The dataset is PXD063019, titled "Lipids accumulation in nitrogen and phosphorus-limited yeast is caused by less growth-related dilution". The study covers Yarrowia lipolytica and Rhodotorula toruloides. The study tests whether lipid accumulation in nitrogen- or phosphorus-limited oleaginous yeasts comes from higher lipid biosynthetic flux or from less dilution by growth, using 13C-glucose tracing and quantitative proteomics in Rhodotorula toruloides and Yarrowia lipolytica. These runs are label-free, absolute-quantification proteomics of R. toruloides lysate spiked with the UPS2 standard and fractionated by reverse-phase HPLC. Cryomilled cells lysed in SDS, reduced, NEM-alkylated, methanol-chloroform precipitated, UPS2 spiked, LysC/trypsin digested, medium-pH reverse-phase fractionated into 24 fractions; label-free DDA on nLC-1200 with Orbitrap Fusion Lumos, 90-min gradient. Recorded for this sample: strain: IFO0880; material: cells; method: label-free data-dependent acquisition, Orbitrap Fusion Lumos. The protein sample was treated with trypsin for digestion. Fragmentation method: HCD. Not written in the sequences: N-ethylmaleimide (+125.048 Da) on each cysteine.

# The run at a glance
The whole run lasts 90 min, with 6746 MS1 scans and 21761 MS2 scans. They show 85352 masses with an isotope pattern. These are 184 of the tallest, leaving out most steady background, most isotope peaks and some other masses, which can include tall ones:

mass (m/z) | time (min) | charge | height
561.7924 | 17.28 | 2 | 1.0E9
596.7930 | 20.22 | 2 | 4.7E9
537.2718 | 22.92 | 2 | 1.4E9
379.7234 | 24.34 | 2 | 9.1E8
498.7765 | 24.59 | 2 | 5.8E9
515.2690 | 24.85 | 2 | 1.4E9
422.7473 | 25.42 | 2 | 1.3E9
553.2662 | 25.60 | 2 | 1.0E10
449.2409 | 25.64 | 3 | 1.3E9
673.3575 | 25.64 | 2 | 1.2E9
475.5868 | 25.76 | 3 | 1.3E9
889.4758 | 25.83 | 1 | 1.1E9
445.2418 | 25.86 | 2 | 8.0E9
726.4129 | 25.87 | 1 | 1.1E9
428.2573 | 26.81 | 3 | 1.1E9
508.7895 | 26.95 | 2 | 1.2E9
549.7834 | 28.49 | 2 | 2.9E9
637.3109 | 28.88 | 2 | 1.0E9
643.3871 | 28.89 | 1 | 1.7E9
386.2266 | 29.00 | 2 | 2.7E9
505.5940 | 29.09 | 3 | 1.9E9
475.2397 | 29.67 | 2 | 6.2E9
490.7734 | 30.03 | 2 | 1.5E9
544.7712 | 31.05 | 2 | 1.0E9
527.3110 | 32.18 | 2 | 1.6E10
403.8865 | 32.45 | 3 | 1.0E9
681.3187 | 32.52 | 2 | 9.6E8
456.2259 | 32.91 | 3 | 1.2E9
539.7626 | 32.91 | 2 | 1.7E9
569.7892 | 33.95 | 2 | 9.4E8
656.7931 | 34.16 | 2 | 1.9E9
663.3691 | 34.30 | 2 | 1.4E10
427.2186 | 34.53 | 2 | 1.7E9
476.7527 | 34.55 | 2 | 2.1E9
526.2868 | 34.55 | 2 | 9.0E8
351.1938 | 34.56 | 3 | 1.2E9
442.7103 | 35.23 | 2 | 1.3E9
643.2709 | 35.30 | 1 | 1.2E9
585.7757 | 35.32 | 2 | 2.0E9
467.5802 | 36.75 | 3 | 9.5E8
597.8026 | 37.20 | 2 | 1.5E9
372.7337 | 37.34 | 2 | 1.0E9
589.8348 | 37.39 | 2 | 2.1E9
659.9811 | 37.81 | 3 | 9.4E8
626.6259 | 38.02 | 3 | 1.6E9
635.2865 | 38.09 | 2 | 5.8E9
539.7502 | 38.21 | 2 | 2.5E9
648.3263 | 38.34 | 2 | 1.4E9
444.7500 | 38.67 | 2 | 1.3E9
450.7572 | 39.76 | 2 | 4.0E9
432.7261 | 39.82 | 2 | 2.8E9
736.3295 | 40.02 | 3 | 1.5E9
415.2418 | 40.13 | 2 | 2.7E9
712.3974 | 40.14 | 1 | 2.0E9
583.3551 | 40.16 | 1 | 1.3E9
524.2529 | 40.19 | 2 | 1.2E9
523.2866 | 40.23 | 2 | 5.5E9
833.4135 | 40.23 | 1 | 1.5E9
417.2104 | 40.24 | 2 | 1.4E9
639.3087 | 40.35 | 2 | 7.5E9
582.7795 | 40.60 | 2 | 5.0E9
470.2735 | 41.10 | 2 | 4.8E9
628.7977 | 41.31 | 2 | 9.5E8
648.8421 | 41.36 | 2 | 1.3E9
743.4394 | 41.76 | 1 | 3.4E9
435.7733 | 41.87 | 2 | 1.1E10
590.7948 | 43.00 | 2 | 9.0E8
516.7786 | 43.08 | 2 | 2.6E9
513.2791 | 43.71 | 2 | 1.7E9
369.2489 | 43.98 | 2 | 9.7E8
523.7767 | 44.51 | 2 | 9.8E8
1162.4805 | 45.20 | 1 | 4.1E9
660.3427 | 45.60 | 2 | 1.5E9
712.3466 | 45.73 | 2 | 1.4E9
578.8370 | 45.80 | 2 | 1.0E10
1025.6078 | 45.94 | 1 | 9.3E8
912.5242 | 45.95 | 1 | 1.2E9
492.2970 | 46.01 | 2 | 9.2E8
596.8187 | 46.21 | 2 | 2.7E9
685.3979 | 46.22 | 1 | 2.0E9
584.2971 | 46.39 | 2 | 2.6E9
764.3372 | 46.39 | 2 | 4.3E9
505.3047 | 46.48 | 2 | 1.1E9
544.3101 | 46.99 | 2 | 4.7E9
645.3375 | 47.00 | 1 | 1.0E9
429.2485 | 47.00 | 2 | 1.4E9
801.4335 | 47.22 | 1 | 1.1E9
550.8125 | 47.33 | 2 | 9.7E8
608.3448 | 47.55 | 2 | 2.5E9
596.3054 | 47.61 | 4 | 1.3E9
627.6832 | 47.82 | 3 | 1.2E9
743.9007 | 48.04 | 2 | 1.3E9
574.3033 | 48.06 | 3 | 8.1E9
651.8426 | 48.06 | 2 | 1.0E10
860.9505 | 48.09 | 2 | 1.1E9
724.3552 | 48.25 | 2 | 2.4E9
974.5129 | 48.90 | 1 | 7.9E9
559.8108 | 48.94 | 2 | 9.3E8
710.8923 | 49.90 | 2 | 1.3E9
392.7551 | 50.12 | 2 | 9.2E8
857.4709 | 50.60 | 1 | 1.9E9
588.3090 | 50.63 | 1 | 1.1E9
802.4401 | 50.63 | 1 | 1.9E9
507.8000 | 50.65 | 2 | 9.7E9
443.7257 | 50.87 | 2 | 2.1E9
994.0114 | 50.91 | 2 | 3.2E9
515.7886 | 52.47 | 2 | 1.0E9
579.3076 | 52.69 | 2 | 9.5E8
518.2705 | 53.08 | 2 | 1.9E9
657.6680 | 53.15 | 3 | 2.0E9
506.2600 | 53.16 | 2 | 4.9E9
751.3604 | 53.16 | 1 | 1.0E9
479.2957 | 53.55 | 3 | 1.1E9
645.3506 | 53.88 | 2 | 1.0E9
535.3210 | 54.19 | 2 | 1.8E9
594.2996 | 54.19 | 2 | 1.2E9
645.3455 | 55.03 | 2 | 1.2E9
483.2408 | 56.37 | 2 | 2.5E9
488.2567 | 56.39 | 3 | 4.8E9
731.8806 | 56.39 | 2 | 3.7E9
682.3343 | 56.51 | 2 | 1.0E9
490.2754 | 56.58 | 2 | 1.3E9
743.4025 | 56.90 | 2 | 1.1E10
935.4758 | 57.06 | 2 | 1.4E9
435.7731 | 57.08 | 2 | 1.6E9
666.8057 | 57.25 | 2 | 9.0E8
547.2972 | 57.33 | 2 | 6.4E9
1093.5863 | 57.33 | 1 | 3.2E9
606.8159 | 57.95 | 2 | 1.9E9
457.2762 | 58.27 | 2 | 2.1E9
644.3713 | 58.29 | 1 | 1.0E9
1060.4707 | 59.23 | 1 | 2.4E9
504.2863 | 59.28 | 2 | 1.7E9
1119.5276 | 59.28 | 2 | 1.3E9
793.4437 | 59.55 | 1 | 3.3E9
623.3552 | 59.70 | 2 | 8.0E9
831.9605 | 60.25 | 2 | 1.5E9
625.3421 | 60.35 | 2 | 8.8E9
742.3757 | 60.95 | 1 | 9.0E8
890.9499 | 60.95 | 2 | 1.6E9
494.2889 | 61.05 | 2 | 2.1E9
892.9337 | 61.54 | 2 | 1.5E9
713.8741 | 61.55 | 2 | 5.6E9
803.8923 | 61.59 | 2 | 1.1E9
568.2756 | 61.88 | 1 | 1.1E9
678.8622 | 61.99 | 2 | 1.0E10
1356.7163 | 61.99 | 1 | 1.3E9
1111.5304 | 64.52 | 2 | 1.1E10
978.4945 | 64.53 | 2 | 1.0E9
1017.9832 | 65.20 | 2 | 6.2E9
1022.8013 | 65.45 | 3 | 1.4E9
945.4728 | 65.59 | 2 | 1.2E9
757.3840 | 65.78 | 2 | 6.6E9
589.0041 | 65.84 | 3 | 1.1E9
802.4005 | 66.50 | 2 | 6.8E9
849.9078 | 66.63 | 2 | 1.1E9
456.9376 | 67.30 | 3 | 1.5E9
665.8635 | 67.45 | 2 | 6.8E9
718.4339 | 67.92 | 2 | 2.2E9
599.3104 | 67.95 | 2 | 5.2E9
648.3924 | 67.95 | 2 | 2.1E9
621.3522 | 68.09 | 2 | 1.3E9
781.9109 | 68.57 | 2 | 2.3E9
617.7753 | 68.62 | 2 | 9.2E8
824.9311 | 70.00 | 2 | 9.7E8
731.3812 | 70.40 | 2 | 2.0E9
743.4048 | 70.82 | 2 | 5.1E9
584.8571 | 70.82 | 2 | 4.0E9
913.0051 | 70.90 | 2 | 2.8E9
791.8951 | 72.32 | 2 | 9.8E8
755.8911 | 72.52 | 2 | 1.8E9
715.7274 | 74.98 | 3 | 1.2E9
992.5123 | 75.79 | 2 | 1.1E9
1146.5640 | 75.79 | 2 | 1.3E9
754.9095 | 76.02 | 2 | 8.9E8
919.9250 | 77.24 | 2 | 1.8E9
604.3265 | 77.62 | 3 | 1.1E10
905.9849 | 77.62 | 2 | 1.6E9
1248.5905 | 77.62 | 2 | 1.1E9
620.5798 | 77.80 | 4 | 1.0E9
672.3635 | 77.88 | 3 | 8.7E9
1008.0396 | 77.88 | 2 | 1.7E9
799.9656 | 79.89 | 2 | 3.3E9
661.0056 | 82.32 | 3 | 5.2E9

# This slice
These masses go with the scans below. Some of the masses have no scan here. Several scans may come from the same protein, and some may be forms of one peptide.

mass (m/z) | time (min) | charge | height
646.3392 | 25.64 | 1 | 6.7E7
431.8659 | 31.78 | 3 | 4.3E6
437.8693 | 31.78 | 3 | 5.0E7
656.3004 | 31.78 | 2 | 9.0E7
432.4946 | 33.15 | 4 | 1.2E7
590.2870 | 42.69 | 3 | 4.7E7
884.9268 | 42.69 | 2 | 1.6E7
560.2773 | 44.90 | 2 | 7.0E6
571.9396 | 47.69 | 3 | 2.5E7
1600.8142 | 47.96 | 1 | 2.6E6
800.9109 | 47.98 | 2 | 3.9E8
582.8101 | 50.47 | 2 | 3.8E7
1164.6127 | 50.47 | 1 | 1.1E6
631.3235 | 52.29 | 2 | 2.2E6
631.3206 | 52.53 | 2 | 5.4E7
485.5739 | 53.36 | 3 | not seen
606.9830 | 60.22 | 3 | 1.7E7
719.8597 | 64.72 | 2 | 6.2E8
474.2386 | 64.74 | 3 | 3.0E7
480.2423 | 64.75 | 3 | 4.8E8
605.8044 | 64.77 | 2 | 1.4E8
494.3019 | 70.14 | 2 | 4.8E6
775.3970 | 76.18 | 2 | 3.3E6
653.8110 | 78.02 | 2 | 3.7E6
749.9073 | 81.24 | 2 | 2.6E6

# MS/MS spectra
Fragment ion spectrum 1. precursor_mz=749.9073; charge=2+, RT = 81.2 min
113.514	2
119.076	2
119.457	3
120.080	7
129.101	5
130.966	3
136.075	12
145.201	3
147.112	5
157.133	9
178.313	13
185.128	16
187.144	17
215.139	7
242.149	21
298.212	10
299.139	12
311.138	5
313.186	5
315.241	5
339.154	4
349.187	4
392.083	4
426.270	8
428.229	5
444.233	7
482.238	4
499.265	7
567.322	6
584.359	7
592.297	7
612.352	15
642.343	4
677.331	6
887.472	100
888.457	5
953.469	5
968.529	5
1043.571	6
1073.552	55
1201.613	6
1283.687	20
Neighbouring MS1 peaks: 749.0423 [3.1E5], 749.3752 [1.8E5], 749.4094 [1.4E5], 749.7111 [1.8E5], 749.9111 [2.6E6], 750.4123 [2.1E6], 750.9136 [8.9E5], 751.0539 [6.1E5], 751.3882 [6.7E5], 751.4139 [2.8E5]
Match: LALQWPLAEQMAK
Probability: 0.99
Protein: BY PROTMAP: gi|472586754|gb|EMS24273.1| signal recognition particle subunit SRP19 [Rhodosporidium toruloides NP11] gi|647398167|emb|CDR41797.1| RHTO0S06e06502g1_1 [Rhodosporidium toruloides] (FGENESH: predicted gene_3.440, A0A0K3CB61)
Labelled peaks: 147.112 is y1, 349.187 is y3, 677.331 is y6, 887.472 is y8, 444.233 is y8^2+, 1073.552 is y9, 1201.613 is y10, 185.128 is b2, 298.212 is b3, 426.270 is b4, 612.352 is b5, 129.101 is y1-18, 592.297 is y10-18^2+, 157.133 is a2, 584.359 is a5, 242.149 is internal LQ, 313.186 is internal ALQ, 428.229 is internal LQW, 499.265 is internal ALQW

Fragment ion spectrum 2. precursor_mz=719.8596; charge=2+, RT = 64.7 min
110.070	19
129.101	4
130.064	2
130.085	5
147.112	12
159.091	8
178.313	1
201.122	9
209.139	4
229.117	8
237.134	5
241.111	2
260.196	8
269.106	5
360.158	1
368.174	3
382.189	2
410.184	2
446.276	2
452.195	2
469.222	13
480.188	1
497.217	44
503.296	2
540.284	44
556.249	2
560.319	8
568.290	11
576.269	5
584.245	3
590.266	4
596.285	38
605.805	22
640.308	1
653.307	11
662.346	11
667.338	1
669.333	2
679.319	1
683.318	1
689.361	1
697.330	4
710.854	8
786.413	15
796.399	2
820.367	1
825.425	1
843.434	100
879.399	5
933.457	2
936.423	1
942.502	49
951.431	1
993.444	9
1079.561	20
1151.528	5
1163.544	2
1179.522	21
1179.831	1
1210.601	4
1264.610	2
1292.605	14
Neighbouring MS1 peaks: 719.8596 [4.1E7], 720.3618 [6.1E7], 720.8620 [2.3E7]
Match: DLMHVGPEGGWIK
Probability: 0.99
Protein: ornithine aminotransferase (FGENESH: predicted gene_6.511, A0A0K3CFI5)
Labelled peaks: 147.112 is y1, 260.196 is y2, 446.276 is y3, 503.296 is y4, 560.319 is y5, 689.361 is y6, 786.413 is y7, 843.434 is y8, 942.502 is y9, 1079.561 is y10, 540.284 is y10^2+, 1210.601 is y11, 605.805 is y11^2+, 662.346 is y12^2+, 229.117 is b2, 360.158 is b3, 497.217 is b4, 596.285 is b5, 653.307 is b6, 879.399 is b8, 936.423 is b9, 993.444 is b10, 1179.522 is b11, 590.266 is b11^2+, 1292.605 is b12, 129.101 is y1-18, 130.085 is y1-17, 825.425 is y8-18, 201.122 is a2, 469.222 is a4, 568.290 is a5, 1151.528 is a11, 1264.610 is a12, 710.854 is p-18^2+, 209.139 is internal HV-28, 237.134 is internal HV, 241.111 is internal MH-28, 269.106 is internal MH, 368.174 is internal MHV, 382.189 is internal LMH, 640.308 is internal PEGGWI, 110.070 is Imm-H, 159.091 is Imm-W

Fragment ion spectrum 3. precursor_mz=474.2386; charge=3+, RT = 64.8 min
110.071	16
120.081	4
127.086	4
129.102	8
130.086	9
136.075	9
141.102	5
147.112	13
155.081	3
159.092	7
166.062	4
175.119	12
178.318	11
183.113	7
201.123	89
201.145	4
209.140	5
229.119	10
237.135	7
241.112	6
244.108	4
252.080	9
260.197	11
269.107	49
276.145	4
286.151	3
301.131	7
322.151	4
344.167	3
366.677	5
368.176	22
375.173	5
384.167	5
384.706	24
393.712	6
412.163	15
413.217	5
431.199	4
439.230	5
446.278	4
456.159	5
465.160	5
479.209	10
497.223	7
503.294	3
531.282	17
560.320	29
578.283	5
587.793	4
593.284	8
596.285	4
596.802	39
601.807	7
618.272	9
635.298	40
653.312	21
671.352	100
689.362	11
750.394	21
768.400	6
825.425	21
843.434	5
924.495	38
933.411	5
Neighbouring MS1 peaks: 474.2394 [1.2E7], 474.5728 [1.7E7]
Against scan 2, this peptide measures about 18.01 Da lighter. Shared peaks include that scan's b4, b5, b6, y1, y2, y3, y4 and y5. Moved by the same mass, divided by the ion's charge: scan 2's y6 to 671.352, y7 to 768.400, y8 to 825.425, y9 to 924.495, y10^2+ to 531.282.
Match: DLMHVGPE(-18.01)GGWIK
Probability: 0.70
Could also be: another sequence or form (0.30)
Protein: ornithine aminotransferase (FGENESH: predicted gene_6.511, A0A0K3CFI5), if the peptide is right
Labelled peaks: 147.112 is y1, 260.197 is y2, 446.278 is y3, 503.294 is y4, 560.320 is y5, 671.352 is y6, 768.400 is y7, 384.706 is y7^2+, 825.425 is y8, 413.217 is y8^2+, 924.495 is y9, 531.282 is y10^2+, 596.802 is y11^2+, 229.119 is b2, 497.223 is b4, 596.285 is b5, 653.312 is b6, 431.199 is b8^2+, 129.102 is y1-18, 130.086 is y1-17, 750.394 is y7-18, 587.793 is y11-18^2+, 479.209 is b4-18, 578.283 is b5-18, 635.298 is b6-18, 366.677 is b7-18^2+, 201.123 is a2, 127.086 is internal GP-28, 155.081 is internal GP, 209.140 is internal HV-28, 237.135 is internal HV, 241.112 is internal MH-28, 244.108 is internal GW, 269.107 is internal MH, 301.131 is internal GGW, 368.176 is internal MHV, 412.163 is internal E(-18.01)GGW, 110.071 is Imm-H, 159.092 is Imm-W

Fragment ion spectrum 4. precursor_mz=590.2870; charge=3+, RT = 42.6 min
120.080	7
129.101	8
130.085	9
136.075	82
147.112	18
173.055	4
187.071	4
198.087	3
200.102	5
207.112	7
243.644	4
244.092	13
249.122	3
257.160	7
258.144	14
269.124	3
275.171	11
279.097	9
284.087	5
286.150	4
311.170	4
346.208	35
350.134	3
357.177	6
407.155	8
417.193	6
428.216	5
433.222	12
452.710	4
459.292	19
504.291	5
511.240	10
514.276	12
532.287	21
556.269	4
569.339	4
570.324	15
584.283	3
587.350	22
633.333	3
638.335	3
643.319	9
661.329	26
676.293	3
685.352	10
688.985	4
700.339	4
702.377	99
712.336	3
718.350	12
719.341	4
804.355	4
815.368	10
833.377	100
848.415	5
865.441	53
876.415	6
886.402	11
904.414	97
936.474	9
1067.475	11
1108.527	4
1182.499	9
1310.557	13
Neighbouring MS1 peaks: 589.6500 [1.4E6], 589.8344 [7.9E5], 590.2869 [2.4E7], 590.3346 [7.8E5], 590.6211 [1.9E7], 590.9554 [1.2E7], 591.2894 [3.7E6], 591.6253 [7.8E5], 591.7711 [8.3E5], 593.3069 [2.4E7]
Match: ERFVEGDAYDQIAQK
Probability: 0.99
Protein: BY PROTMAP: gi|342319153|gb|EGU11103.1| VHS domain-containing protein [Rhodotorula glutinis ATCC 204091] (FGENESH: predicted gene_10.309, A0A0K3CQX8)
Labelled peaks: 147.112 is y1, 275.171 is y2, 346.208 is y3, 459.292 is y4, 587.350 is y5, 702.377 is y6, 865.441 is y7, 936.474 is y8, 1108.527 is y10, 286.150 is b2, 433.222 is b3, 532.287 is b4, 661.329 is b5, 718.350 is b6, 833.377 is b7, 417.193 is b7^2+, 904.414 is b8, 452.710 is b8^2+, 1067.475 is b9, 1182.499 is b10, 1310.557 is b11, 129.101 is y1-18, 130.085 is y1-17, 257.160 is y2-18, 258.144 is y2-17, 570.324 is y5-17, 685.352 is y6-17, 848.415 is y7-17, 269.124 is b2-17, 514.276 is b4-18, 643.319 is b5-18, 700.339 is b6-18, 815.368 is b7-18, 886.402 is b8-18, 504.291 is a4, 633.333 is a5, 876.415 is a8, 584.283 is p-18^3+, 173.055 is internal GD, 187.071 is internal EG, 200.102 is internal AQ, 244.092 is internal DQ, 279.097 is internal YD, 350.134 is internal DAY, 357.177 is internal DQI, 407.155 is internal YDQ, 428.216 is internal DQIA, 120.080 is Imm-F, 136.075 is Imm-Y

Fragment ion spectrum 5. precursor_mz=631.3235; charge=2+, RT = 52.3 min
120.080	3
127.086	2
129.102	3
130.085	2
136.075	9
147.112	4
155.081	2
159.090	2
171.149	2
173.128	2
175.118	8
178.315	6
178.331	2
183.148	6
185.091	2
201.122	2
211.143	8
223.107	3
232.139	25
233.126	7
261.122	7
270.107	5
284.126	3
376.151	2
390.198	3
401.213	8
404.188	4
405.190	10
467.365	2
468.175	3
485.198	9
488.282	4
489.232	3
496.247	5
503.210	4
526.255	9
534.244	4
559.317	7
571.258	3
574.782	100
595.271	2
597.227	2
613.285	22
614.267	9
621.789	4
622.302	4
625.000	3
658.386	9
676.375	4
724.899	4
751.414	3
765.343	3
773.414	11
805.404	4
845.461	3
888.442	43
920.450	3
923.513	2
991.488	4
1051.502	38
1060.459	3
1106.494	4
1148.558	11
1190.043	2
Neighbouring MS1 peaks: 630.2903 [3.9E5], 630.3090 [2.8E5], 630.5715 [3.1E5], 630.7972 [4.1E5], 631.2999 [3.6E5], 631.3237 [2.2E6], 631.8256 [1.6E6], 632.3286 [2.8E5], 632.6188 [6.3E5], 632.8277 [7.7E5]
Match: IPYN(+0.98)DVAALER
Probability: 0.99
Protein: ornithine aminotransferase (FGENESH: predicted gene_6.511, A0A0K3CFI5)
Labelled peaks: 175.118 is y1, 488.282 is y4, 559.317 is y5, 658.386 is y6, 773.414 is y7, 888.442 is y8, 1051.502 is y9, 526.255 is y9^2+, 1148.558 is y10, 574.782 is y10^2+, 211.143 is b2, 489.232 is b4, 183.148 is a2, 233.126 is internal PY-28, 261.122 is internal PY, 376.151 is internal PYN(+0.98), 136.075 is Imm-Y

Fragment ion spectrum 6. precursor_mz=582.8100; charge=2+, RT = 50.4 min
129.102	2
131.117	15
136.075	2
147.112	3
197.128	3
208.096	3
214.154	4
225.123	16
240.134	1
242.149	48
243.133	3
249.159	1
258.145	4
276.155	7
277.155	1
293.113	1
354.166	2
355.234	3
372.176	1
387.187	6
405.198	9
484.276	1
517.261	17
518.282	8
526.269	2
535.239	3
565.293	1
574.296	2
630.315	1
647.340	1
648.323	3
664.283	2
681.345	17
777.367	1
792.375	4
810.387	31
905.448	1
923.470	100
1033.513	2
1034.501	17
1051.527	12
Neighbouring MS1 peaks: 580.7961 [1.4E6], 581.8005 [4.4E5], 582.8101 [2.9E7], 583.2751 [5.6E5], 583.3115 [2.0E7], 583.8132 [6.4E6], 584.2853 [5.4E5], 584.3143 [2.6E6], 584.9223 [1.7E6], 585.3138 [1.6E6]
Match: IQIEYIEEK
Probability: 0.99
Protein: BY PROTMAP: gi|647400787|emb|CDR46538.1| RHTO0S12e05864g1_1 [Rhodosporidium toruloides] (FGENESH: predicted gene_14.23, A0A0K3CPI6)
Labelled peaks: 147.112 is y1, 276.155 is y2, 405.198 is y3, 518.282 is y4, 681.345 is y5, 810.387 is y6, 923.470 is y7, 1051.527 is y8, 526.269 is y8^2+, 242.149 is b2, 355.234 is b3, 484.276 is b4, 647.340 is b5, 129.102 is y1-18, 258.145 is y2-18, 387.187 is y3-18, 792.375 is y6-18, 1033.513 is y8-18, 1034.501 is y8-17, 517.261 is y8-18^2+, 225.123 is b2-17, 630.315 is b5-17, 214.154 is a2, 574.296 is p-17^2+, 243.133 is internal IE, 249.159 is internal YI-28, 277.155 is internal YI, 293.113 is internal EY, 354.166 is internal IEE-18, 372.176 is internal IEE, 535.239 is internal EYIE, 136.075 is Imm-Y

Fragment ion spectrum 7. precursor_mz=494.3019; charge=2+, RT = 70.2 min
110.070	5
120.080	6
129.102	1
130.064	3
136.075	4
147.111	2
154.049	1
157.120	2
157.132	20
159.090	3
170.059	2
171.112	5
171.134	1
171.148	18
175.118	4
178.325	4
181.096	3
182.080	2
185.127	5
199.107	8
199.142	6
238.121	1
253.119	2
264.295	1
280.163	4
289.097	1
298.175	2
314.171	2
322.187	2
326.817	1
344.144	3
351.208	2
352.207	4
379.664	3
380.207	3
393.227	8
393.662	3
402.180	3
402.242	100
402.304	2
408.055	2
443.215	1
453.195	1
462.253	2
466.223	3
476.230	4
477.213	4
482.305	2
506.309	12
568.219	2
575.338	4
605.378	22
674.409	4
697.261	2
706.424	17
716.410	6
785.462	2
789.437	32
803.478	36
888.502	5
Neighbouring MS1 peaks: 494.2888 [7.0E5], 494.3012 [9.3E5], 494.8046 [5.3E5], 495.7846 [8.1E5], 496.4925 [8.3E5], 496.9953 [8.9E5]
Match: ALPTVLAFR
Probability: 0.99
Protein: Thioredoxin (Rt10032_c07g3221, A0A511KIE5)
Labelled peaks: 175.118 is y1, 322.187 is y2, 393.227 is y3, 506.309 is y4, 605.378 is y5, 706.424 is y6, 803.478 is y7, 402.242 is y7^2+, 185.127 is b2, 785.462 is y7-18, 157.132 is a2, 171.112 is internal PT-28, 181.096 is internal PT-18, 199.107 is internal PT, 280.163 is internal PTV-18, 298.175 is internal PTV, 120.080 is Imm-F

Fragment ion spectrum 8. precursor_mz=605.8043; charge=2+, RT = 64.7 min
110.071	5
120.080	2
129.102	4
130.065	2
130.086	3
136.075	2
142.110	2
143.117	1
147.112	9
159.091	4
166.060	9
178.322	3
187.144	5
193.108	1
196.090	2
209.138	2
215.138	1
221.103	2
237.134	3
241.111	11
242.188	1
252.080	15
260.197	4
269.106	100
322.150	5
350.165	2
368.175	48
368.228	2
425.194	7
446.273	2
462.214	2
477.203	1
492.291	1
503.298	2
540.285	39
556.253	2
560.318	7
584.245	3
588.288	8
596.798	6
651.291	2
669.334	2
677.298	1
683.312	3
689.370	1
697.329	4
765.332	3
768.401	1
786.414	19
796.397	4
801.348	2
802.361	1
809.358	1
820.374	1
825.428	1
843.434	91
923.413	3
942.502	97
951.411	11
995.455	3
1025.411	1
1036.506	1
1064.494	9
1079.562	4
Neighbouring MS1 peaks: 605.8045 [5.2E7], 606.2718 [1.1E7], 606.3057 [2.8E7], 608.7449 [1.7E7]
Against scan 2, the neutral mass is about 228.11 Da lighter. The peaks in common include that scan's y3, y4, y5, y7, y8, y9, y10 and y10^2+. Shifted by that mass: that scan's b4 to 269.106 (b2 here), b5 to 368.175 (b3 here), b6 to 425.194 (b4 here), b8 to 651.291 (b6 here), b10 to 765.332 (b8 here).
Match: MHVGPEGGWIK
Probability: 0.99
Protein: ornithine aminotransferase (FGENESH: predicted gene_6.511, A0A0K3CFI5)
Labelled peaks: 147.112 is y1, 260.197 is y2, 446.273 is y3, 503.298 is y4, 560.318 is y5, 786.414 is y7, 843.434 is y8, 942.502 is y9, 1079.562 is y10, 540.285 is y10^2+, 269.106 is b2, 368.175 is b3, 425.194 is b4, 651.291 is b6, 765.332 is b8, 951.411 is b9, 1064.494 is b10, 129.102 is y1-18, 130.086 is y1-17, 242.188 is y2-18, 768.401 is y7-18, 825.428 is y8-18, 350.165 is b3-18, 241.111 is a2, 923.413 is a9, 1036.506 is a10, 596.798 is p-18^2+, 209.138 is internal HV-28, 237.134 is internal HV, 110.071 is Imm-H, 159.091 is Imm-W

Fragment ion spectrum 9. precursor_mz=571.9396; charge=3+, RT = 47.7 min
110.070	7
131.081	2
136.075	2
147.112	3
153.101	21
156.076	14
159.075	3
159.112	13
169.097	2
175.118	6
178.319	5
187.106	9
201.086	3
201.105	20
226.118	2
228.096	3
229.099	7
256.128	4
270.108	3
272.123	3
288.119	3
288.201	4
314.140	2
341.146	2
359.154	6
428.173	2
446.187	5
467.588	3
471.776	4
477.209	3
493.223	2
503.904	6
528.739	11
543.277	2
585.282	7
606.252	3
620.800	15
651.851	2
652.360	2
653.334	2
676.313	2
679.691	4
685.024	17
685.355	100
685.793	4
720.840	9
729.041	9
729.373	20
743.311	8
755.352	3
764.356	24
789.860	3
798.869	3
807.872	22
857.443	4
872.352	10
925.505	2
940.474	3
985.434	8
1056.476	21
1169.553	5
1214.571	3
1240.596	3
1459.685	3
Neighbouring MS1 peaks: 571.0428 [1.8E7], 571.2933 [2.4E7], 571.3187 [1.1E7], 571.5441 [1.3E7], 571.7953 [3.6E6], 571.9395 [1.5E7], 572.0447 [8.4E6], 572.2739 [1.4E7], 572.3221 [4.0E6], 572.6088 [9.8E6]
Match: VSSAEAIALEHEYSAH
Probability: 0.99
Protein: ornithine aminotransferase (FGENESH: predicted gene_6.511, A0A0K3CFI5)
Labelled peaks: 156.076 is y1, 477.209 is y4, 606.252 is y5, 743.311 is y6, 872.352 is y7, 985.434 is y8, 493.223 is y8^2+, 1056.476 is y9, 528.739 is y9^2+, 1169.553 is y10, 585.282 is y10^2+, 1240.596 is y11, 620.800 is y11^2+, 720.840 is y13^2+, 764.356 is y14^2+, 807.872 is y15^2+, 187.106 is b2, 729.373 is b8, 676.313 is y12-18^2+, 755.352 is y14-18^2+, 798.869 is y15-18^2+, 169.097 is b2-18, 256.128 is b3-18, 159.112 is a2, 131.081 is internal SA-28, 159.075 is internal SA, 201.086 is internal AE, 270.108 is internal SAE-18, 272.123 is internal AEA, 288.119 is internal SAE, 359.154 is internal SAEA, 110.070 is Imm-H, 136.075 is Imm-Y

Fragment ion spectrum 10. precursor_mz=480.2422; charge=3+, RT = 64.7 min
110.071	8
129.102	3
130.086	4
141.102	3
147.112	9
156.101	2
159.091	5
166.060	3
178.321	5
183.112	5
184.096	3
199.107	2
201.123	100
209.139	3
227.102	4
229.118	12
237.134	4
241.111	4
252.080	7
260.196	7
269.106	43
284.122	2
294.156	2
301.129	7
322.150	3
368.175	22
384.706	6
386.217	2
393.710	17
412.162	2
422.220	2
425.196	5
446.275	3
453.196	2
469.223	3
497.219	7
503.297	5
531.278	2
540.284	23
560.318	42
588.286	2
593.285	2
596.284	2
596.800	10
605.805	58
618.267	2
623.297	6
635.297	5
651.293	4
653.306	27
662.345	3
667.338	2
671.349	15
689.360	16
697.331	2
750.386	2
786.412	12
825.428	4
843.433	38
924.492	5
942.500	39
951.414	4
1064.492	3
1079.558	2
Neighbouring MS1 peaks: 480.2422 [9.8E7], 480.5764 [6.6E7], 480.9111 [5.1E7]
The same neutral mass as scan 2, in a different charge state and at about the same time. Recurring here: scan 2's y6, y7, y8, y9, y10, y10^2+, y11^2+ and y12^2+.
Match: DLMHVGPEGGWIK
Probability: 0.99
Protein: ornithine aminotransferase (FGENESH: predicted gene_6.511, A0A0K3CFI5)
Labelled peaks: 147.112 is y1, 260.196 is y2, 446.275 is y3, 503.297 is y4, 560.318 is y5, 689.360 is y6, 786.412 is y7, 393.710 is y7^2+, 843.433 is y8, 422.220 is y8^2+, 942.500 is y9, 1079.558 is y10, 540.284 is y10^2+, 605.805 is y11^2+, 662.345 is y12^2+, 229.118 is b2, 497.219 is b4, 596.284 is b5, 653.306 is b6, 129.102 is y1-18, 130.086 is y1-17, 671.349 is y6-18, 384.706 is y7-18^2+, 825.428 is y8-18, 924.492 is y9-18, 531.278 is y10-18^2+, 596.800 is y11-18^2+, 635.297 is b6-18, 201.123 is a2, 469.223 is a4, 199.107 is internal PE-28, 209.139 is internal HV-28, 227.102 is internal PE, 237.134 is internal HV, 241.111 is internal MH-28, 269.106 is internal MH, 284.122 is internal GPE, 294.156 is internal HVG, 301.129 is internal GGW, 368.175 is internal MHV, 425.196 is internal MHVG, 110.071 is Imm-H, 159.091 is Imm-W

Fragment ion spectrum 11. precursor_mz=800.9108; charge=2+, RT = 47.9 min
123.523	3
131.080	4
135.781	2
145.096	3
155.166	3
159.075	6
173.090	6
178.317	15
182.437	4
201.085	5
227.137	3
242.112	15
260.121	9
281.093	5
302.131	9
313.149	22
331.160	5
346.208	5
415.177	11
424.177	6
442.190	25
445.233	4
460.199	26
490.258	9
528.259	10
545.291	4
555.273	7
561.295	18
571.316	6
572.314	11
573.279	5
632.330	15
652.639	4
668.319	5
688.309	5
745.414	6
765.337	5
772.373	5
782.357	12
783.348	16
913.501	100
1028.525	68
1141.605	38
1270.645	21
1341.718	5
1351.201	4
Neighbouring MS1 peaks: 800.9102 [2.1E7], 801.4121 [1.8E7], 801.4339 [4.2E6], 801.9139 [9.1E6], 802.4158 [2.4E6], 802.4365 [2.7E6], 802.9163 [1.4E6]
Match: SATAEIDPALAAGSAGAK
Probability: 0.99
Protein: BY PROTMAP: gi|342319153|gb|EGU11103.1| VHS domain-containing protein [Rhodotorula glutinis ATCC 204091] (FGENESH: predicted gene_10.309, A0A0K3CQX8)
Labelled peaks: 346.208 is y4, 490.258 is y6, 561.295 is y7, 632.330 is y8, 745.414 is y9, 913.501 is y11, 1028.525 is y12, 1141.605 is y13, 571.316 is y13^2+, 1270.645 is y14, 159.075 is b2, 260.121 is b3, 331.160 is b4, 460.199 is b5, 573.279 is b6, 688.309 is b7, 242.112 is b3-18, 313.149 is b4-18, 442.190 is b5-18, 555.273 is b6-18, 131.080 is a2, 545.291 is a6, 145.096 is internal AT-28, 173.090 is internal AT, 201.085 is internal AE, 302.131 is internal TAE

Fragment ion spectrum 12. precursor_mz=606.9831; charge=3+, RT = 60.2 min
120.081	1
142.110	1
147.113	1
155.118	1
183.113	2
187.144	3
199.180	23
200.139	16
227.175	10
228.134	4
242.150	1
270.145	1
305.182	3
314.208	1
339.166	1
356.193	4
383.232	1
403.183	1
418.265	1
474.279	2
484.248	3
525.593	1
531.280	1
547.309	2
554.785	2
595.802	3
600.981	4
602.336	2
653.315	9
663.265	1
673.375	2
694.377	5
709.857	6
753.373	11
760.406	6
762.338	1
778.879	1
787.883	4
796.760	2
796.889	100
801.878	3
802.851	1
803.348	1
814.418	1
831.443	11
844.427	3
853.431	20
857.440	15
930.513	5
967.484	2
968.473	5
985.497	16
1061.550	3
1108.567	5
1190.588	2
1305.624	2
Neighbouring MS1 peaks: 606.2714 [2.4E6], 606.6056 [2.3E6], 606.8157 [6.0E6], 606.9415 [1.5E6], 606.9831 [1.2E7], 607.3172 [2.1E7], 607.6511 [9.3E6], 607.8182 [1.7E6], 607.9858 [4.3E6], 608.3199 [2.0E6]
Match: ILSSLDEMVASAQGNRK
Probability: 0.99
Protein: Eukaryotic translation initiation factor 3 subunit C (NIP1, A0A2T0AEI7)
Labelled peaks: 147.113 is y1, 474.279 is y4, 602.336 is y5, 673.375 is y6, 760.406 is y7, 831.443 is y8, 930.513 is y9, 1061.550 is y10, 531.280 is y10^2+, 1190.588 is y11, 595.802 is y11^2+, 1305.624 is y12, 653.315 is y12^2+, 709.857 is y13^2+, 753.373 is y14^2+, 796.889 is y15^2+, 853.431 is y16^2+, 227.175 is b2, 314.208 is b3, 814.418 is y8-17, 787.883 is y15-18^2+, 844.427 is y16-18^2+, 383.232 is b4-18, 199.180 is a2, 600.981 is p-18^3+, 403.183 is internal SSLD
Looks chimeric with: NLQYFEISAK/2 at m/z 606.82, with 228.134 is b2, 305.182 is y3, 356.193 is b3, 418.265 is y4, 547.309 is y5, 694.377 is y6, 857.440 is y7, 985.497 is y8

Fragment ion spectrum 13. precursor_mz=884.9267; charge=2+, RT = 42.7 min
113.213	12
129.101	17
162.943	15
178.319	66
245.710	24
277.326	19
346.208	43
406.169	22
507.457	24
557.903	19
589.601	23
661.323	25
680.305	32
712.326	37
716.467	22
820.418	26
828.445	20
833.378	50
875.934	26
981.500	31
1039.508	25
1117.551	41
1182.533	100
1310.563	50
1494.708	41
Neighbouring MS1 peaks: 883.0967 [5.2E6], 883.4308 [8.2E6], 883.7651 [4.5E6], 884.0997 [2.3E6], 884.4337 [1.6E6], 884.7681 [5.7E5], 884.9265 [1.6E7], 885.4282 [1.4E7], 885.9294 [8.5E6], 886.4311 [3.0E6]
The same neutral mass as scan 4, in a different charge state and at about the same time. Shared peaks include scan 4's b5, b7, b11 and y3.
Match: ERFVEGDAYDQIAQK
Probability: 0.90
Protein: BY PROTMAP: gi|342319153|gb|EGU11103.1| VHS domain-containing protein [Rhodotorula glutinis ATCC 204091] (FGENESH: predicted gene_10.309, A0A0K3CQX8)
Labelled peaks: 346.208 is y3, 661.323 is b5, 833.378 is b7, 1310.563 is b11, 712.326 is b12^2+, 129.101 is y1-18, 875.934 is p-18^2+

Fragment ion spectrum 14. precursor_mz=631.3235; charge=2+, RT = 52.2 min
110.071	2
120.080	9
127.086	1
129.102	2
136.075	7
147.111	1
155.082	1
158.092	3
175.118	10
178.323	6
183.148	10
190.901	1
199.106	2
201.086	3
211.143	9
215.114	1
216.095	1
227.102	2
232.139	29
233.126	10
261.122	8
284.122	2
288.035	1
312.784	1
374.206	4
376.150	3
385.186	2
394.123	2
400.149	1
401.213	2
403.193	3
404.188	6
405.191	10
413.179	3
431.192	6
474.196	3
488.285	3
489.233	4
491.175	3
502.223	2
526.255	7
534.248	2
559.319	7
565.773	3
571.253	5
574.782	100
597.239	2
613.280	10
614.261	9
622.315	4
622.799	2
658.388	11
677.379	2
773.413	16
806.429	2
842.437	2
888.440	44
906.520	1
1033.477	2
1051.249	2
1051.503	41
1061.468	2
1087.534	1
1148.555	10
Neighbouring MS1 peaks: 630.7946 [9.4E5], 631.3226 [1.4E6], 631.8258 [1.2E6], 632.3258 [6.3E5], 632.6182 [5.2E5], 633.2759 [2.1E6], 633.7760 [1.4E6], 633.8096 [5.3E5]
The same precursor as scan 5 and at about the same time. Shared peaks include that scan's y5, y6, y7, y8, y9, y9^2+, y10 and y10^2+.
Match: IPYN(+0.98)DVAALER
Probability: 0.99
Protein: ornithine aminotransferase (FGENESH: predicted gene_6.511, A0A0K3CFI5)
Labelled peaks: 175.118 is y1, 488.285 is y4, 559.319 is y5, 658.388 is y6, 773.413 is y7, 888.440 is y8, 1051.503 is y9, 526.255 is y9^2+, 1148.555 is y10, 574.782 is y10^2+, 211.143 is b2, 374.206 is b3, 489.233 is b4, 1087.534 is b10, 158.092 is y1-17, 565.773 is y10-18^2+, 183.148 is a2, 622.315 is p-18^2+, 233.126 is internal PY-28, 261.122 is internal PY, 376.150 is internal PYN(+0.98), 394.123 is internal YN(+0.98)D, 491.175 is internal PYN(+0.98)D, 136.075 is Imm-Y

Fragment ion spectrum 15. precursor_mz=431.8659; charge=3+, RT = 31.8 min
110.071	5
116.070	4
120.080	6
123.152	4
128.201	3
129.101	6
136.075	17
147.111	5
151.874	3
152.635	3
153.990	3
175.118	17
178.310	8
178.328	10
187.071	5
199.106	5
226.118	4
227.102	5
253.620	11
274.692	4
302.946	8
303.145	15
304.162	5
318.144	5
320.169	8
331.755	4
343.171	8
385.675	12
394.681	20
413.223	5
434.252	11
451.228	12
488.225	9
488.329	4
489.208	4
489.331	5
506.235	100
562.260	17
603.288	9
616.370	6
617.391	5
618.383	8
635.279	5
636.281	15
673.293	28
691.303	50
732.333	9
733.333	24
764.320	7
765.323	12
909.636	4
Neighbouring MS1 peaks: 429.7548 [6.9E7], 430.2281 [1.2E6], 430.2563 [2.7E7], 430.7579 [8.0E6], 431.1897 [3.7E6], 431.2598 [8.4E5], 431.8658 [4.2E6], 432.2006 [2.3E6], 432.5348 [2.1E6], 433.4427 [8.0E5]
Match: YRADPEE(-18.01)FER
Probability: 0.85
Could also be: another sequence or form (0.15)
Protein: Eukaryotic translation initiation factor 3 subunit C (NIP1, A0A2T0AEI7)
Labelled peaks: 175.118 is y1, 304.162 is y2, 451.228 is y3, 226.118 is y3^2+, 562.260 is y4, 691.303 is y5, 394.681 is y6^2+, 320.169 is b2, 506.235 is b4, 253.620 is b4^2+, 603.288 is b5, 732.333 is b6, 673.293 is y5-18, 385.675 is y6-18^2+, 303.145 is b2-17, 488.225 is b4-18, 489.208 is b4-17, 187.071 is internal AD, 199.106 is internal PE-28, 227.102 is internal PE, 343.171 is internal RAD, 120.080 is Imm-F, 136.075 is Imm-Y

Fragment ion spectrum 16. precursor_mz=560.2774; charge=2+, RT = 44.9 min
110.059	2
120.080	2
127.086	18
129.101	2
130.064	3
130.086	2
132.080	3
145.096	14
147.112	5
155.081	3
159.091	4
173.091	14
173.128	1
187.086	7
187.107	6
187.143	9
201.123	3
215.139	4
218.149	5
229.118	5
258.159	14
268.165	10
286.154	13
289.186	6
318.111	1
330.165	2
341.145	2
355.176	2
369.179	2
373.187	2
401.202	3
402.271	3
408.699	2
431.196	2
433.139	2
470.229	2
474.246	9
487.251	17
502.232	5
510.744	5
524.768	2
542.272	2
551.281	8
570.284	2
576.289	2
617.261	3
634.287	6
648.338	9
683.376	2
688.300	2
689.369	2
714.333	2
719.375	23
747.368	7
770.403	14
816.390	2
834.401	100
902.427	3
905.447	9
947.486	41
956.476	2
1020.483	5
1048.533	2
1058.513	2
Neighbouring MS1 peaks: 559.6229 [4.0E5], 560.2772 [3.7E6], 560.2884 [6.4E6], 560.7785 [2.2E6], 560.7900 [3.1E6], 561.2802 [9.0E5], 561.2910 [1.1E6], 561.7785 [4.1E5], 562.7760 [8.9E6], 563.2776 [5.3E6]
Match: VWSLM(+15.99)PNEK
Probability: 0.99
Protein: Eukaryotic translation initiation factor 3 subunit C (NIP1, A0A2T0AEI7)
Labelled peaks: 147.112 is y1, 487.251 is y4, 634.287 is y5, 747.368 is y6, 834.401 is y7, 1020.483 is y8, 510.744 is y8^2+, 286.154 is b2, 373.187 is b3, 129.101 is y1-18, 130.086 is y1-17, 470.229 is y4-17, 570.284 is y5-64, 617.261 is y5-17, 683.376 is y6-64, 770.403 is y7-64, 816.390 is y7-18, 408.699 is y7-18^2+, 956.476 is y8-64, 502.232 is y8-17^2+, 355.176 is b3-18, 258.159 is a2, 173.128 is internal SL-28, 201.123 is internal SL, 341.145 is internal PNE, 159.091 is Imm-W

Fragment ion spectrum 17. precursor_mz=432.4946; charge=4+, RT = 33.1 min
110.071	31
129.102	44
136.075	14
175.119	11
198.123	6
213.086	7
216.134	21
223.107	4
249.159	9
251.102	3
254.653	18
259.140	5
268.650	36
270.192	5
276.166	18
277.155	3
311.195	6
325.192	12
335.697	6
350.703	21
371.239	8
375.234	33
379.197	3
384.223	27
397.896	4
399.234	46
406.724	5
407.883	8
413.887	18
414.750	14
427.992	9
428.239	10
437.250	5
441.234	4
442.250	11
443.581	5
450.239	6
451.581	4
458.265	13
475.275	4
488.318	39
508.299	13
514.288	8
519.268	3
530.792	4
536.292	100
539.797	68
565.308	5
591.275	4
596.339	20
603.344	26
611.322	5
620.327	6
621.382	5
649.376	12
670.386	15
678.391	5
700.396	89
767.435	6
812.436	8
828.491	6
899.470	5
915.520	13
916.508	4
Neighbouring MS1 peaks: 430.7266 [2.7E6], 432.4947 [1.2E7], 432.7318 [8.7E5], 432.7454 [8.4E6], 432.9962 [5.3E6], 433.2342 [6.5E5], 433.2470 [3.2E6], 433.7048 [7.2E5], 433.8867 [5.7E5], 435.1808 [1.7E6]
Match: RLEHIYSKPDLVTR
Probability: 0.99
Protein: Eukaryotic translation initiation factor 3 subunit C (NIP1, A0A2T0AEI7)
Labelled peaks: 175.119 is y1, 276.166 is y2, 375.234 is y3, 488.318 is y4, 603.344 is y5, 700.396 is y6, 350.703 is y6^2+, 828.491 is y7, 414.750 is y7^2+, 915.520 is y8, 458.265 is y8^2+, 539.797 is y9^2+, 596.339 is y10^2+, 397.896 is y10^3+, 443.581 is y11^3+, 270.192 is b2, 399.234 is b3, 536.292 is b4, 268.650 is b4^2+, 649.376 is b5, 325.192 is b5^2+, 812.436 is b6, 406.724 is b6^2+, 899.470 is b7, 450.239 is b7^2+, 514.288 is b8^2+, 620.327 is b10^2+, 413.887 is b10^3+, 451.581 is b11^3+, 259.140 is y2-17, 530.792 is y9-18^2+, 519.268 is b4-17, 441.234 is b7-18^2+, 611.322 is b10-18^2+, 371.239 is a3, 508.299 is a4, 621.382 is a5, 427.992 is p-18^4+, 428.239 is p-17^4+, 198.123 is internal SK-18, 213.086 is internal PD, 216.134 is internal SK, 223.107 is internal YS-28, 249.159 is internal IY-28, 251.102 is internal YS, 277.155 is internal IY, 379.197 is internal YSK, 110.071 is Imm-H, 136.075 is Imm-Y

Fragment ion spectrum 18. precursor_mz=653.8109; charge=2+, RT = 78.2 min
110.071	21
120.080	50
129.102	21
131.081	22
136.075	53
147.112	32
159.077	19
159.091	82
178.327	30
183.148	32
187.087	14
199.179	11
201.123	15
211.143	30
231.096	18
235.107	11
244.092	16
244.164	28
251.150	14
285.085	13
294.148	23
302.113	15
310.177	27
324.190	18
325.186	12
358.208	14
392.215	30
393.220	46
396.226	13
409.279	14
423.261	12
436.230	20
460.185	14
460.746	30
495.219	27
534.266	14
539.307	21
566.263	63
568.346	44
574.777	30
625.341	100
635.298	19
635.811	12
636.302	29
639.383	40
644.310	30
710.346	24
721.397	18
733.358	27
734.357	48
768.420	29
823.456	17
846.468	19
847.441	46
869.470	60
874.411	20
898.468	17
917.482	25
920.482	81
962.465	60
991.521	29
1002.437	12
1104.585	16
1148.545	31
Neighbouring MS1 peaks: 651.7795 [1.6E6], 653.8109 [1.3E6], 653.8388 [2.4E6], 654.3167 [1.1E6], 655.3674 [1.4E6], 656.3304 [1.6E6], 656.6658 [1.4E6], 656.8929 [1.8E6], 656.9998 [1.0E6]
Match: SAWDLCLVM(+15.99)K
Probability: 0.99
Protein: ornithine aminotransferase (FGENESH: predicted gene_6.511, A0A0K3CFI5)
Labelled peaks: 147.112 is y1, 294.148 is y2, 393.220 is y3, 734.357 is y5, 847.441 is y6, 962.465 is y7, 1148.545 is y8, 574.777 is y8^2+, 159.077 is b2, 460.185 is b4, 129.102 is y1-18, 898.468 is y7-64, 566.263 is y8-17^2+, 131.081 is a2, 159.091 is Imm-W

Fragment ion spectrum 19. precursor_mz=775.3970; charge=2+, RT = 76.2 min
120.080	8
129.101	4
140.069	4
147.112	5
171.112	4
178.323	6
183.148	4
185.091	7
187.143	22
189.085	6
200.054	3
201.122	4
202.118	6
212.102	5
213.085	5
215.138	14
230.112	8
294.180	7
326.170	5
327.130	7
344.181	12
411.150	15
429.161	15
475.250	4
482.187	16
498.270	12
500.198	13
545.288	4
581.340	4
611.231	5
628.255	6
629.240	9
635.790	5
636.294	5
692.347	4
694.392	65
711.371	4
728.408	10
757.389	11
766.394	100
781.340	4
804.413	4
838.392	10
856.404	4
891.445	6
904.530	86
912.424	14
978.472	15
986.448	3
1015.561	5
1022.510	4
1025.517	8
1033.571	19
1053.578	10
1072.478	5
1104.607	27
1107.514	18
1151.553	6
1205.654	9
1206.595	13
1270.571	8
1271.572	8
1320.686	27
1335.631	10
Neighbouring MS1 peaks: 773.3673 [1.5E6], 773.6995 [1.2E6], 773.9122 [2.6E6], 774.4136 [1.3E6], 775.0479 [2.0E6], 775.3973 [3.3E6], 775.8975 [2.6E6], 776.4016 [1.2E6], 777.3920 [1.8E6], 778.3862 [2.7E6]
Match: QTN(+0.98)TAEPIPVGFFK
Probability: 0.99
Protein: Eukaryotic translation initiation factor 3 subunit C (NIP1, A0A2T0AEI7)
Labelled peaks: 147.112 is y1, 294.180 is y2, 498.270 is y4, 694.392 is y6, 904.530 is y8, 1033.571 is y9, 1104.607 is y10, 1205.654 is y11, 1320.686 is y12, 711.371 is y13^2+, 230.112 is b2, 856.404 is b8, 129.101 is y1-18, 1015.561 is y9-18, 212.102 is b2-18, 213.085 is b2-17, 327.130 is b3-18, 429.161 is b4-17, 500.198 is b5-17, 628.255 is b6-18, 629.240 is b6-17, 838.392 is b8-18, 202.118 is a2, 766.394 is p-18^2+, 120.080 is Imm-F

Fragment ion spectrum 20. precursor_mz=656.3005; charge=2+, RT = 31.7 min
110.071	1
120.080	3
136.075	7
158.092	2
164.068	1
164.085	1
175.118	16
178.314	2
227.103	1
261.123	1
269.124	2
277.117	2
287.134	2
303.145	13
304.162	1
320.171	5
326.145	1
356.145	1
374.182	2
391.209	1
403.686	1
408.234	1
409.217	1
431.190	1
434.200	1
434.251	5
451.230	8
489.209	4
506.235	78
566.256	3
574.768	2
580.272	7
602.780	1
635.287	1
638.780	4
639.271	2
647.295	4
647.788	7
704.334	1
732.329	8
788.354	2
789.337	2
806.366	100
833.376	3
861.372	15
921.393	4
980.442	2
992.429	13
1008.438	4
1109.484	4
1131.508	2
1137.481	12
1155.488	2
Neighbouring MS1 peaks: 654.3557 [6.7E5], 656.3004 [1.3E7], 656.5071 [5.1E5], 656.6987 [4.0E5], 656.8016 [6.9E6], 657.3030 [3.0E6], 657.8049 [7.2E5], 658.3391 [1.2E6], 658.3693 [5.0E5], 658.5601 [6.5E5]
Relative to scan 15, this peptide measures about 18.01 Da heavier. Shared peaks include scan 15's b2, b4, b6, y1, y2 and y3. Moved by the same mass, divided by the ion's charge: scan 15's y4 to 580.272, y6^2+ to 403.686.
Match: YRADPEEFER
Probability: 0.99
Protein: Eukaryotic translation initiation factor 3 subunit C (NIP1, A0A2T0AEI7)
Labelled peaks: 175.118 is y1, 304.162 is y2, 451.230 is y3, 580.272 is y4, 806.366 is y6, 403.686 is y6^2+, 921.393 is y7, 992.429 is y8, 574.768 is y9^2+, 320.171 is b2, 391.209 is b3, 506.235 is b4, 732.329 is b6, 861.372 is b7, 431.190 is b7^2+, 1008.438 is b8, 1137.481 is b9, 158.092 is y1-17, 287.134 is y2-17, 434.200 is y3-17, 788.354 is y6-18, 789.337 is y6-17, 1131.508 is y9-17, 566.256 is y9-17^2+, 303.145 is b2-17, 374.182 is b3-17, 489.209 is b4-17, 704.334 is a6, 833.376 is a7, 980.442 is a8, 1109.484 is a9, 647.295 is p-18^2+, 647.788 is p-17^2+, 227.103 is internal PE, 277.117 is internal EF, 356.145 is internal PEE, 120.080 is Imm-F, 136.075 is Imm-Y

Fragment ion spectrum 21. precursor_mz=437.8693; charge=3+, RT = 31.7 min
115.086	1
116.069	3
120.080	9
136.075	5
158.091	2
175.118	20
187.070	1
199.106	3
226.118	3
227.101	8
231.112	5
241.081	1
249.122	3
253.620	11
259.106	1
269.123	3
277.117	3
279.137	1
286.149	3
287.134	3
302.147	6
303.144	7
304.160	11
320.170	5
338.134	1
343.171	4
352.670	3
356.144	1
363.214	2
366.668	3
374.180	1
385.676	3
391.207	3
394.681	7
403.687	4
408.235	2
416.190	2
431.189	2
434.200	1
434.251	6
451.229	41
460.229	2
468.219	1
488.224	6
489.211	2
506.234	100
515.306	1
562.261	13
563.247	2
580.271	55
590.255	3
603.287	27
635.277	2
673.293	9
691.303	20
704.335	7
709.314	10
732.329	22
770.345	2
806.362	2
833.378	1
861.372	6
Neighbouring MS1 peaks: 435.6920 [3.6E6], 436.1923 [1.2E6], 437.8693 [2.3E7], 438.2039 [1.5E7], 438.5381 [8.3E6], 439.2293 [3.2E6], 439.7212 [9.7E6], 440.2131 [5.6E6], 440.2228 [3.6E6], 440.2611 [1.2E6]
Same neutral mass as scan 20, at another charge and at about the same time. The peaks in common include that scan's b7, b7^2+, y1, y2, y3, y4, y6 and y6^2+.
Match: YRADPEEFER
Probability: 0.99
Protein: Eukaryotic translation initiation factor 3 subunit C (NIP1, A0A2T0AEI7)
Labelled peaks: 175.118 is y1, 304.160 is y2, 451.229 is y3, 226.118 is y3^2+, 580.271 is y4, 709.314 is y5, 806.362 is y6, 403.687 is y6^2+, 320.170 is b2, 391.207 is b3, 506.234 is b4, 253.620 is b4^2+, 603.287 is b5, 302.147 is b5^2+, 732.329 is b6, 366.668 is b6^2+, 861.372 is b7, 431.189 is b7^2+, 158.091 is y1-17, 286.149 is y2-18, 287.134 is y2-17, 434.200 is y3-17, 562.261 is y4-18, 563.247 is y4-17, 691.303 is y5-18, 394.681 is y6-18^2+, 303.144 is b2-17, 374.180 is b3-17, 488.224 is b4-18, 489.211 is b4-17, 363.214 is a3, 704.335 is a6, 833.378 is a7, 187.070 is internal AD, 199.106 is internal PE-28, 227.101 is internal PE, 249.122 is internal EF-28, 259.106 is internal EF-18, 277.117 is internal EF, 338.134 is internal PEE-18, 343.171 is internal RAD, 356.144 is internal PEE, 120.080 is Imm-F, 136.075 is Imm-Y

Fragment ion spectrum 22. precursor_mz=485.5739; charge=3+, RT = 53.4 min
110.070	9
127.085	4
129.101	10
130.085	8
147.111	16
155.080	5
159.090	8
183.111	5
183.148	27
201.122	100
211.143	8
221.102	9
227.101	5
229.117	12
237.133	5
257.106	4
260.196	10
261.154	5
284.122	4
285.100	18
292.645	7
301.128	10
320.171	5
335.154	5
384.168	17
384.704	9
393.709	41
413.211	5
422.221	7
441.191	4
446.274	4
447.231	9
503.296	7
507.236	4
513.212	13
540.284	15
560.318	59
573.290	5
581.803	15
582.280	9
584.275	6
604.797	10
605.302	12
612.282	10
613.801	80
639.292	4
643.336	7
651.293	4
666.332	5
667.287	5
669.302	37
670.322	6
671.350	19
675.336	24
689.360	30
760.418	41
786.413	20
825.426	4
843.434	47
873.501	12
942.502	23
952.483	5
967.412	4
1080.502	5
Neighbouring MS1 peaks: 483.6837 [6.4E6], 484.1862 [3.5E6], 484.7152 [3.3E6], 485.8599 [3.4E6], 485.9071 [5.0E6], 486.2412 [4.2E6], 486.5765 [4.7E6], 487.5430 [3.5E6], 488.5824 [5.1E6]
Relative to scan 10, the neutral mass is about 16.00 Da heavier. Shared peaks include that scan's y5, y6, y7, y7^2+, y8, y8^2+, y9 and y10^2+. Shifted by that mass, divided by the ion's charge: scan 10's b4 to 513.212, b5 to 612.282, b6 to 669.302, y11^2+ to 613.801.
Match: DLM(+15.99)HVGPEGGWIK
Probability: 0.99
Protein: ornithine aminotransferase (FGENESH: predicted gene_6.511, A0A0K3CFI5)
Labelled peaks: 147.111 is y1, 260.196 is y2, 446.274 is y3, 503.296 is y4, 560.318 is y5, 689.360 is y6, 786.413 is y7, 393.709 is y7^2+, 843.434 is y8, 422.221 is y8^2+, 942.502 is y9, 540.284 is y10^2+, 613.801 is y11^2+, 447.231 is y12^3+, 229.117 is b2, 513.212 is b4, 257.106 is b4^2+, 612.282 is b5, 669.302 is b6, 335.154 is b6^2+, 129.101 is y1-18, 130.085 is y1-17, 671.350 is y6-18, 384.704 is y7-18^2+, 825.426 is y8-18, 413.211 is y8-18^2+, 581.803 is y11-64^2+, 604.797 is y11-18^2+, 605.302 is b6-64, 651.293 is b6-18, 201.122 is a2, 127.085 is internal GP-28, 155.080 is internal GP, 227.101 is internal PE, 237.133 is internal HV, 284.122 is internal GPE, 285.100 is internal M(+15.99)H, 301.128 is internal GGW, 384.168 is internal M(+15.99)HV, 441.191 is internal M(+15.99)HVG, 110.070 is Imm-H, 159.090 is Imm-W

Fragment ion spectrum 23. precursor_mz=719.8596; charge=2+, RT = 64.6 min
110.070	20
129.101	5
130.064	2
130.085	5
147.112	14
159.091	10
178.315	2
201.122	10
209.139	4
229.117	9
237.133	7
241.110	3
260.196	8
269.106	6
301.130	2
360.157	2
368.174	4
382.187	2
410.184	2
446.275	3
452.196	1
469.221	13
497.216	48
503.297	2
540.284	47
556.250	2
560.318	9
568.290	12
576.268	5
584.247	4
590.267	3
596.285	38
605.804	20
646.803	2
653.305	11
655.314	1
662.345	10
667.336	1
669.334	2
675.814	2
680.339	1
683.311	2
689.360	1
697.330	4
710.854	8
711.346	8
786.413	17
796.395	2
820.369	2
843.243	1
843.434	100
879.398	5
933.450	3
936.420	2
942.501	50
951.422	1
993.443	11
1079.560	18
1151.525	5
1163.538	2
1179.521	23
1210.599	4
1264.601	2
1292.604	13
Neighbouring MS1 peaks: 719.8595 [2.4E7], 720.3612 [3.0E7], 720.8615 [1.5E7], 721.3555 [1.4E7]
Same precursor as scan 2 and at about the same time. Recurring here: that scan's y7, y8, y9, y10, y10^2+, y11, y11^2+ and y12^2+.
Match: DLMHVGPEGGWIK
Probability: 0.99
Protein: ornithine aminotransferase (FGENESH: predicted gene_6.511, A0A0K3CFI5)
Labelled peaks: 147.112 is y1, 260.196 is y2, 446.275 is y3, 503.297 is y4, 560.318 is y5, 689.360 is y6, 786.413 is y7, 843.434 is y8, 942.501 is y9, 1079.560 is y10, 540.284 is y10^2+, 1210.599 is y11, 605.804 is y11^2+, 662.345 is y12^2+, 229.117 is b2, 360.157 is b3, 497.216 is b4, 596.285 is b5, 653.305 is b6, 879.398 is b8, 936.420 is b9, 993.443 is b10, 1179.521 is b11, 590.267 is b11^2+, 1292.604 is b12, 646.803 is b12^2+, 129.101 is y1-18, 130.085 is y1-17, 201.122 is a2, 469.221 is a4, 568.290 is a5, 1151.525 is a11, 710.854 is p-18^2+, 711.346 is p-17^2+, 209.139 is internal HV-28, 237.133 is internal HV, 241.110 is internal MH-28, 269.106 is internal MH, 301.130 is internal GGW, 368.174 is internal MHV, 382.187 is internal LMH, 110.070 is Imm-H, 159.091 is Imm-W

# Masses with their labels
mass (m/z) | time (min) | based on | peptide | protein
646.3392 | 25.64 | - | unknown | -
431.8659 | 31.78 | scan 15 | YRADPEE(-18.01)FER | NIP1
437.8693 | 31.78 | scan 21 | YRADPEEFER | NIP1
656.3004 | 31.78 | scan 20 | YRADPEEFER | NIP1
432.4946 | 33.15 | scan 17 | RLEHIYSKPDLVTR | NIP1
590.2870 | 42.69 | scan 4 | ERFVEGDAYDQIAQK | BY PROTMAP: gi|342319153|gb|EGU11103.1| VHS domain-containing protein [Rhodotorula glutinis ATCC 204091] (A0A0K3CQX8)
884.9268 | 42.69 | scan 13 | ERFVEGDAYDQIAQK | BY PROTMAP: gi|342319153|gb|EGU11103.1| VHS domain-containing protein [Rhodotorula glutinis ATCC 204091] (A0A0K3CQX8)
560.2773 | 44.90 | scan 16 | VWSLM(+15.99)PNEK | NIP1
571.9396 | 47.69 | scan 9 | VSSAEAIALEHEYSAH | ornithine aminotransferase (A0A0K3CFI5)
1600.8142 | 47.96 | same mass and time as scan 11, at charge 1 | SATAEIDPALAAGSAGAK | BY PROTMAP: gi|342319153|gb|EGU11103.1| VHS domain-containing protein [Rhodotorula glutinis ATCC 204091] (A0A0K3CQX8)
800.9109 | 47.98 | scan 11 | SATAEIDPALAAGSAGAK | BY PROTMAP: gi|342319153|gb|EGU11103.1| VHS domain-containing protein [Rhodotorula glutinis ATCC 204091] (A0A0K3CQX8)
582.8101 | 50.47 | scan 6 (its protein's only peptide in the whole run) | IQIEYIEEK | BY PROTMAP: gi|647400787|emb|CDR46538.1| RHTO0S12e05864g1_1 [Rhodosporidium toruloides] (A0A0K3CPI6) (rests on one peptide)
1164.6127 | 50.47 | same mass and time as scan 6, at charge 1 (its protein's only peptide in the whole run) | IQIEYIEEK | BY PROTMAP: gi|647400787|emb|CDR46538.1| RHTO0S12e05864g1_1 [Rhodosporidium toruloides] (A0A0K3CPI6) (rests on one peptide)
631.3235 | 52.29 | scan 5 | IPYN(+0.98)DVAALER | ornithine aminotransferase (A0A0K3CFI5)
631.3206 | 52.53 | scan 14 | IPYN(+0.98)DVAALER | ornithine aminotransferase (A0A0K3CFI5)
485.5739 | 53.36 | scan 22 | DLM(+15.99)HVGPEGGWIK | ornithine aminotransferase (A0A0K3CFI5)
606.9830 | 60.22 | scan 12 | ILSSLDEMVASAQGNRK | NIP1
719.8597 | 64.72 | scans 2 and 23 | DLMHVGPEGGWIK | ornithine aminotransferase (A0A0K3CFI5)
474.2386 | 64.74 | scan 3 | DLMHVGPE(-18.01)GGWIK (uncertain) | ornithine aminotransferase (A0A0K3CFI5), if the peptide is right
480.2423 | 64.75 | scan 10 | DLMHVGPEGGWIK | ornithine aminotransferase (A0A0K3CFI5)
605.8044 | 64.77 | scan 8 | MHVGPEGGWIK | ornithine aminotransferase (A0A0K3CFI5)
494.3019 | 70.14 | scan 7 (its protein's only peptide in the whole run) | ALPTVLAFR | Thioredoxin (A0A511KIE5) (rests on one peptide)
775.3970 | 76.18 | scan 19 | QTN(+0.98)TAEPIPVGFFK | NIP1
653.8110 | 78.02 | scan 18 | SAWDLCLVM(+15.99)K | ornithine aminotransferase (A0A0K3CFI5)
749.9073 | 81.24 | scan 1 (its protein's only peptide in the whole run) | LALQWPLAEQMAK | BY PROTMAP: gi|472586754|gb|EMS24273.1| signal recognition particle subunit SRP19 [Rhodosporidium toruloides NP11] gi|647398167|emb|CDR41797.1| RHTO0S06e06502g1_1 [Rhodosporidium toruloides] (A0A0K3CB61) (rests on one peptide)

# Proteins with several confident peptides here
- Scans 2, 5, 8, 9, 10, 14, 18, 22 and 23: 5 peptides of ornithine aminotransferase (FGENESH: predicted gene_6.511, A0A0K3CFI5). These scans cover residues 39-54, 219-229, 377-389 and 412-421 of its 485 residues. Scan 3 may belong here too.
- Scans 4, 11 and 13: 2 peptides of BY PROTMAP: gi|342319153|gb|EGU11103.1| VHS domain-containing protein [Rhodotorula glutinis ATCC 204091] (FGENESH: predicted gene_10.309, A0A0K3CQX8). These scans cover residues 270-284 and 333-350 of its 539 residues.
- Scans 12, 15, 16, 17, 19, 20 and 21: 5 peptides of Eukaryotic translation initiation factor 3 subunit C (NIP1, A0A2T0AEI7). These scans cover residues 79-109, 140-149, 387-400 and 649-657 of its 834 residues.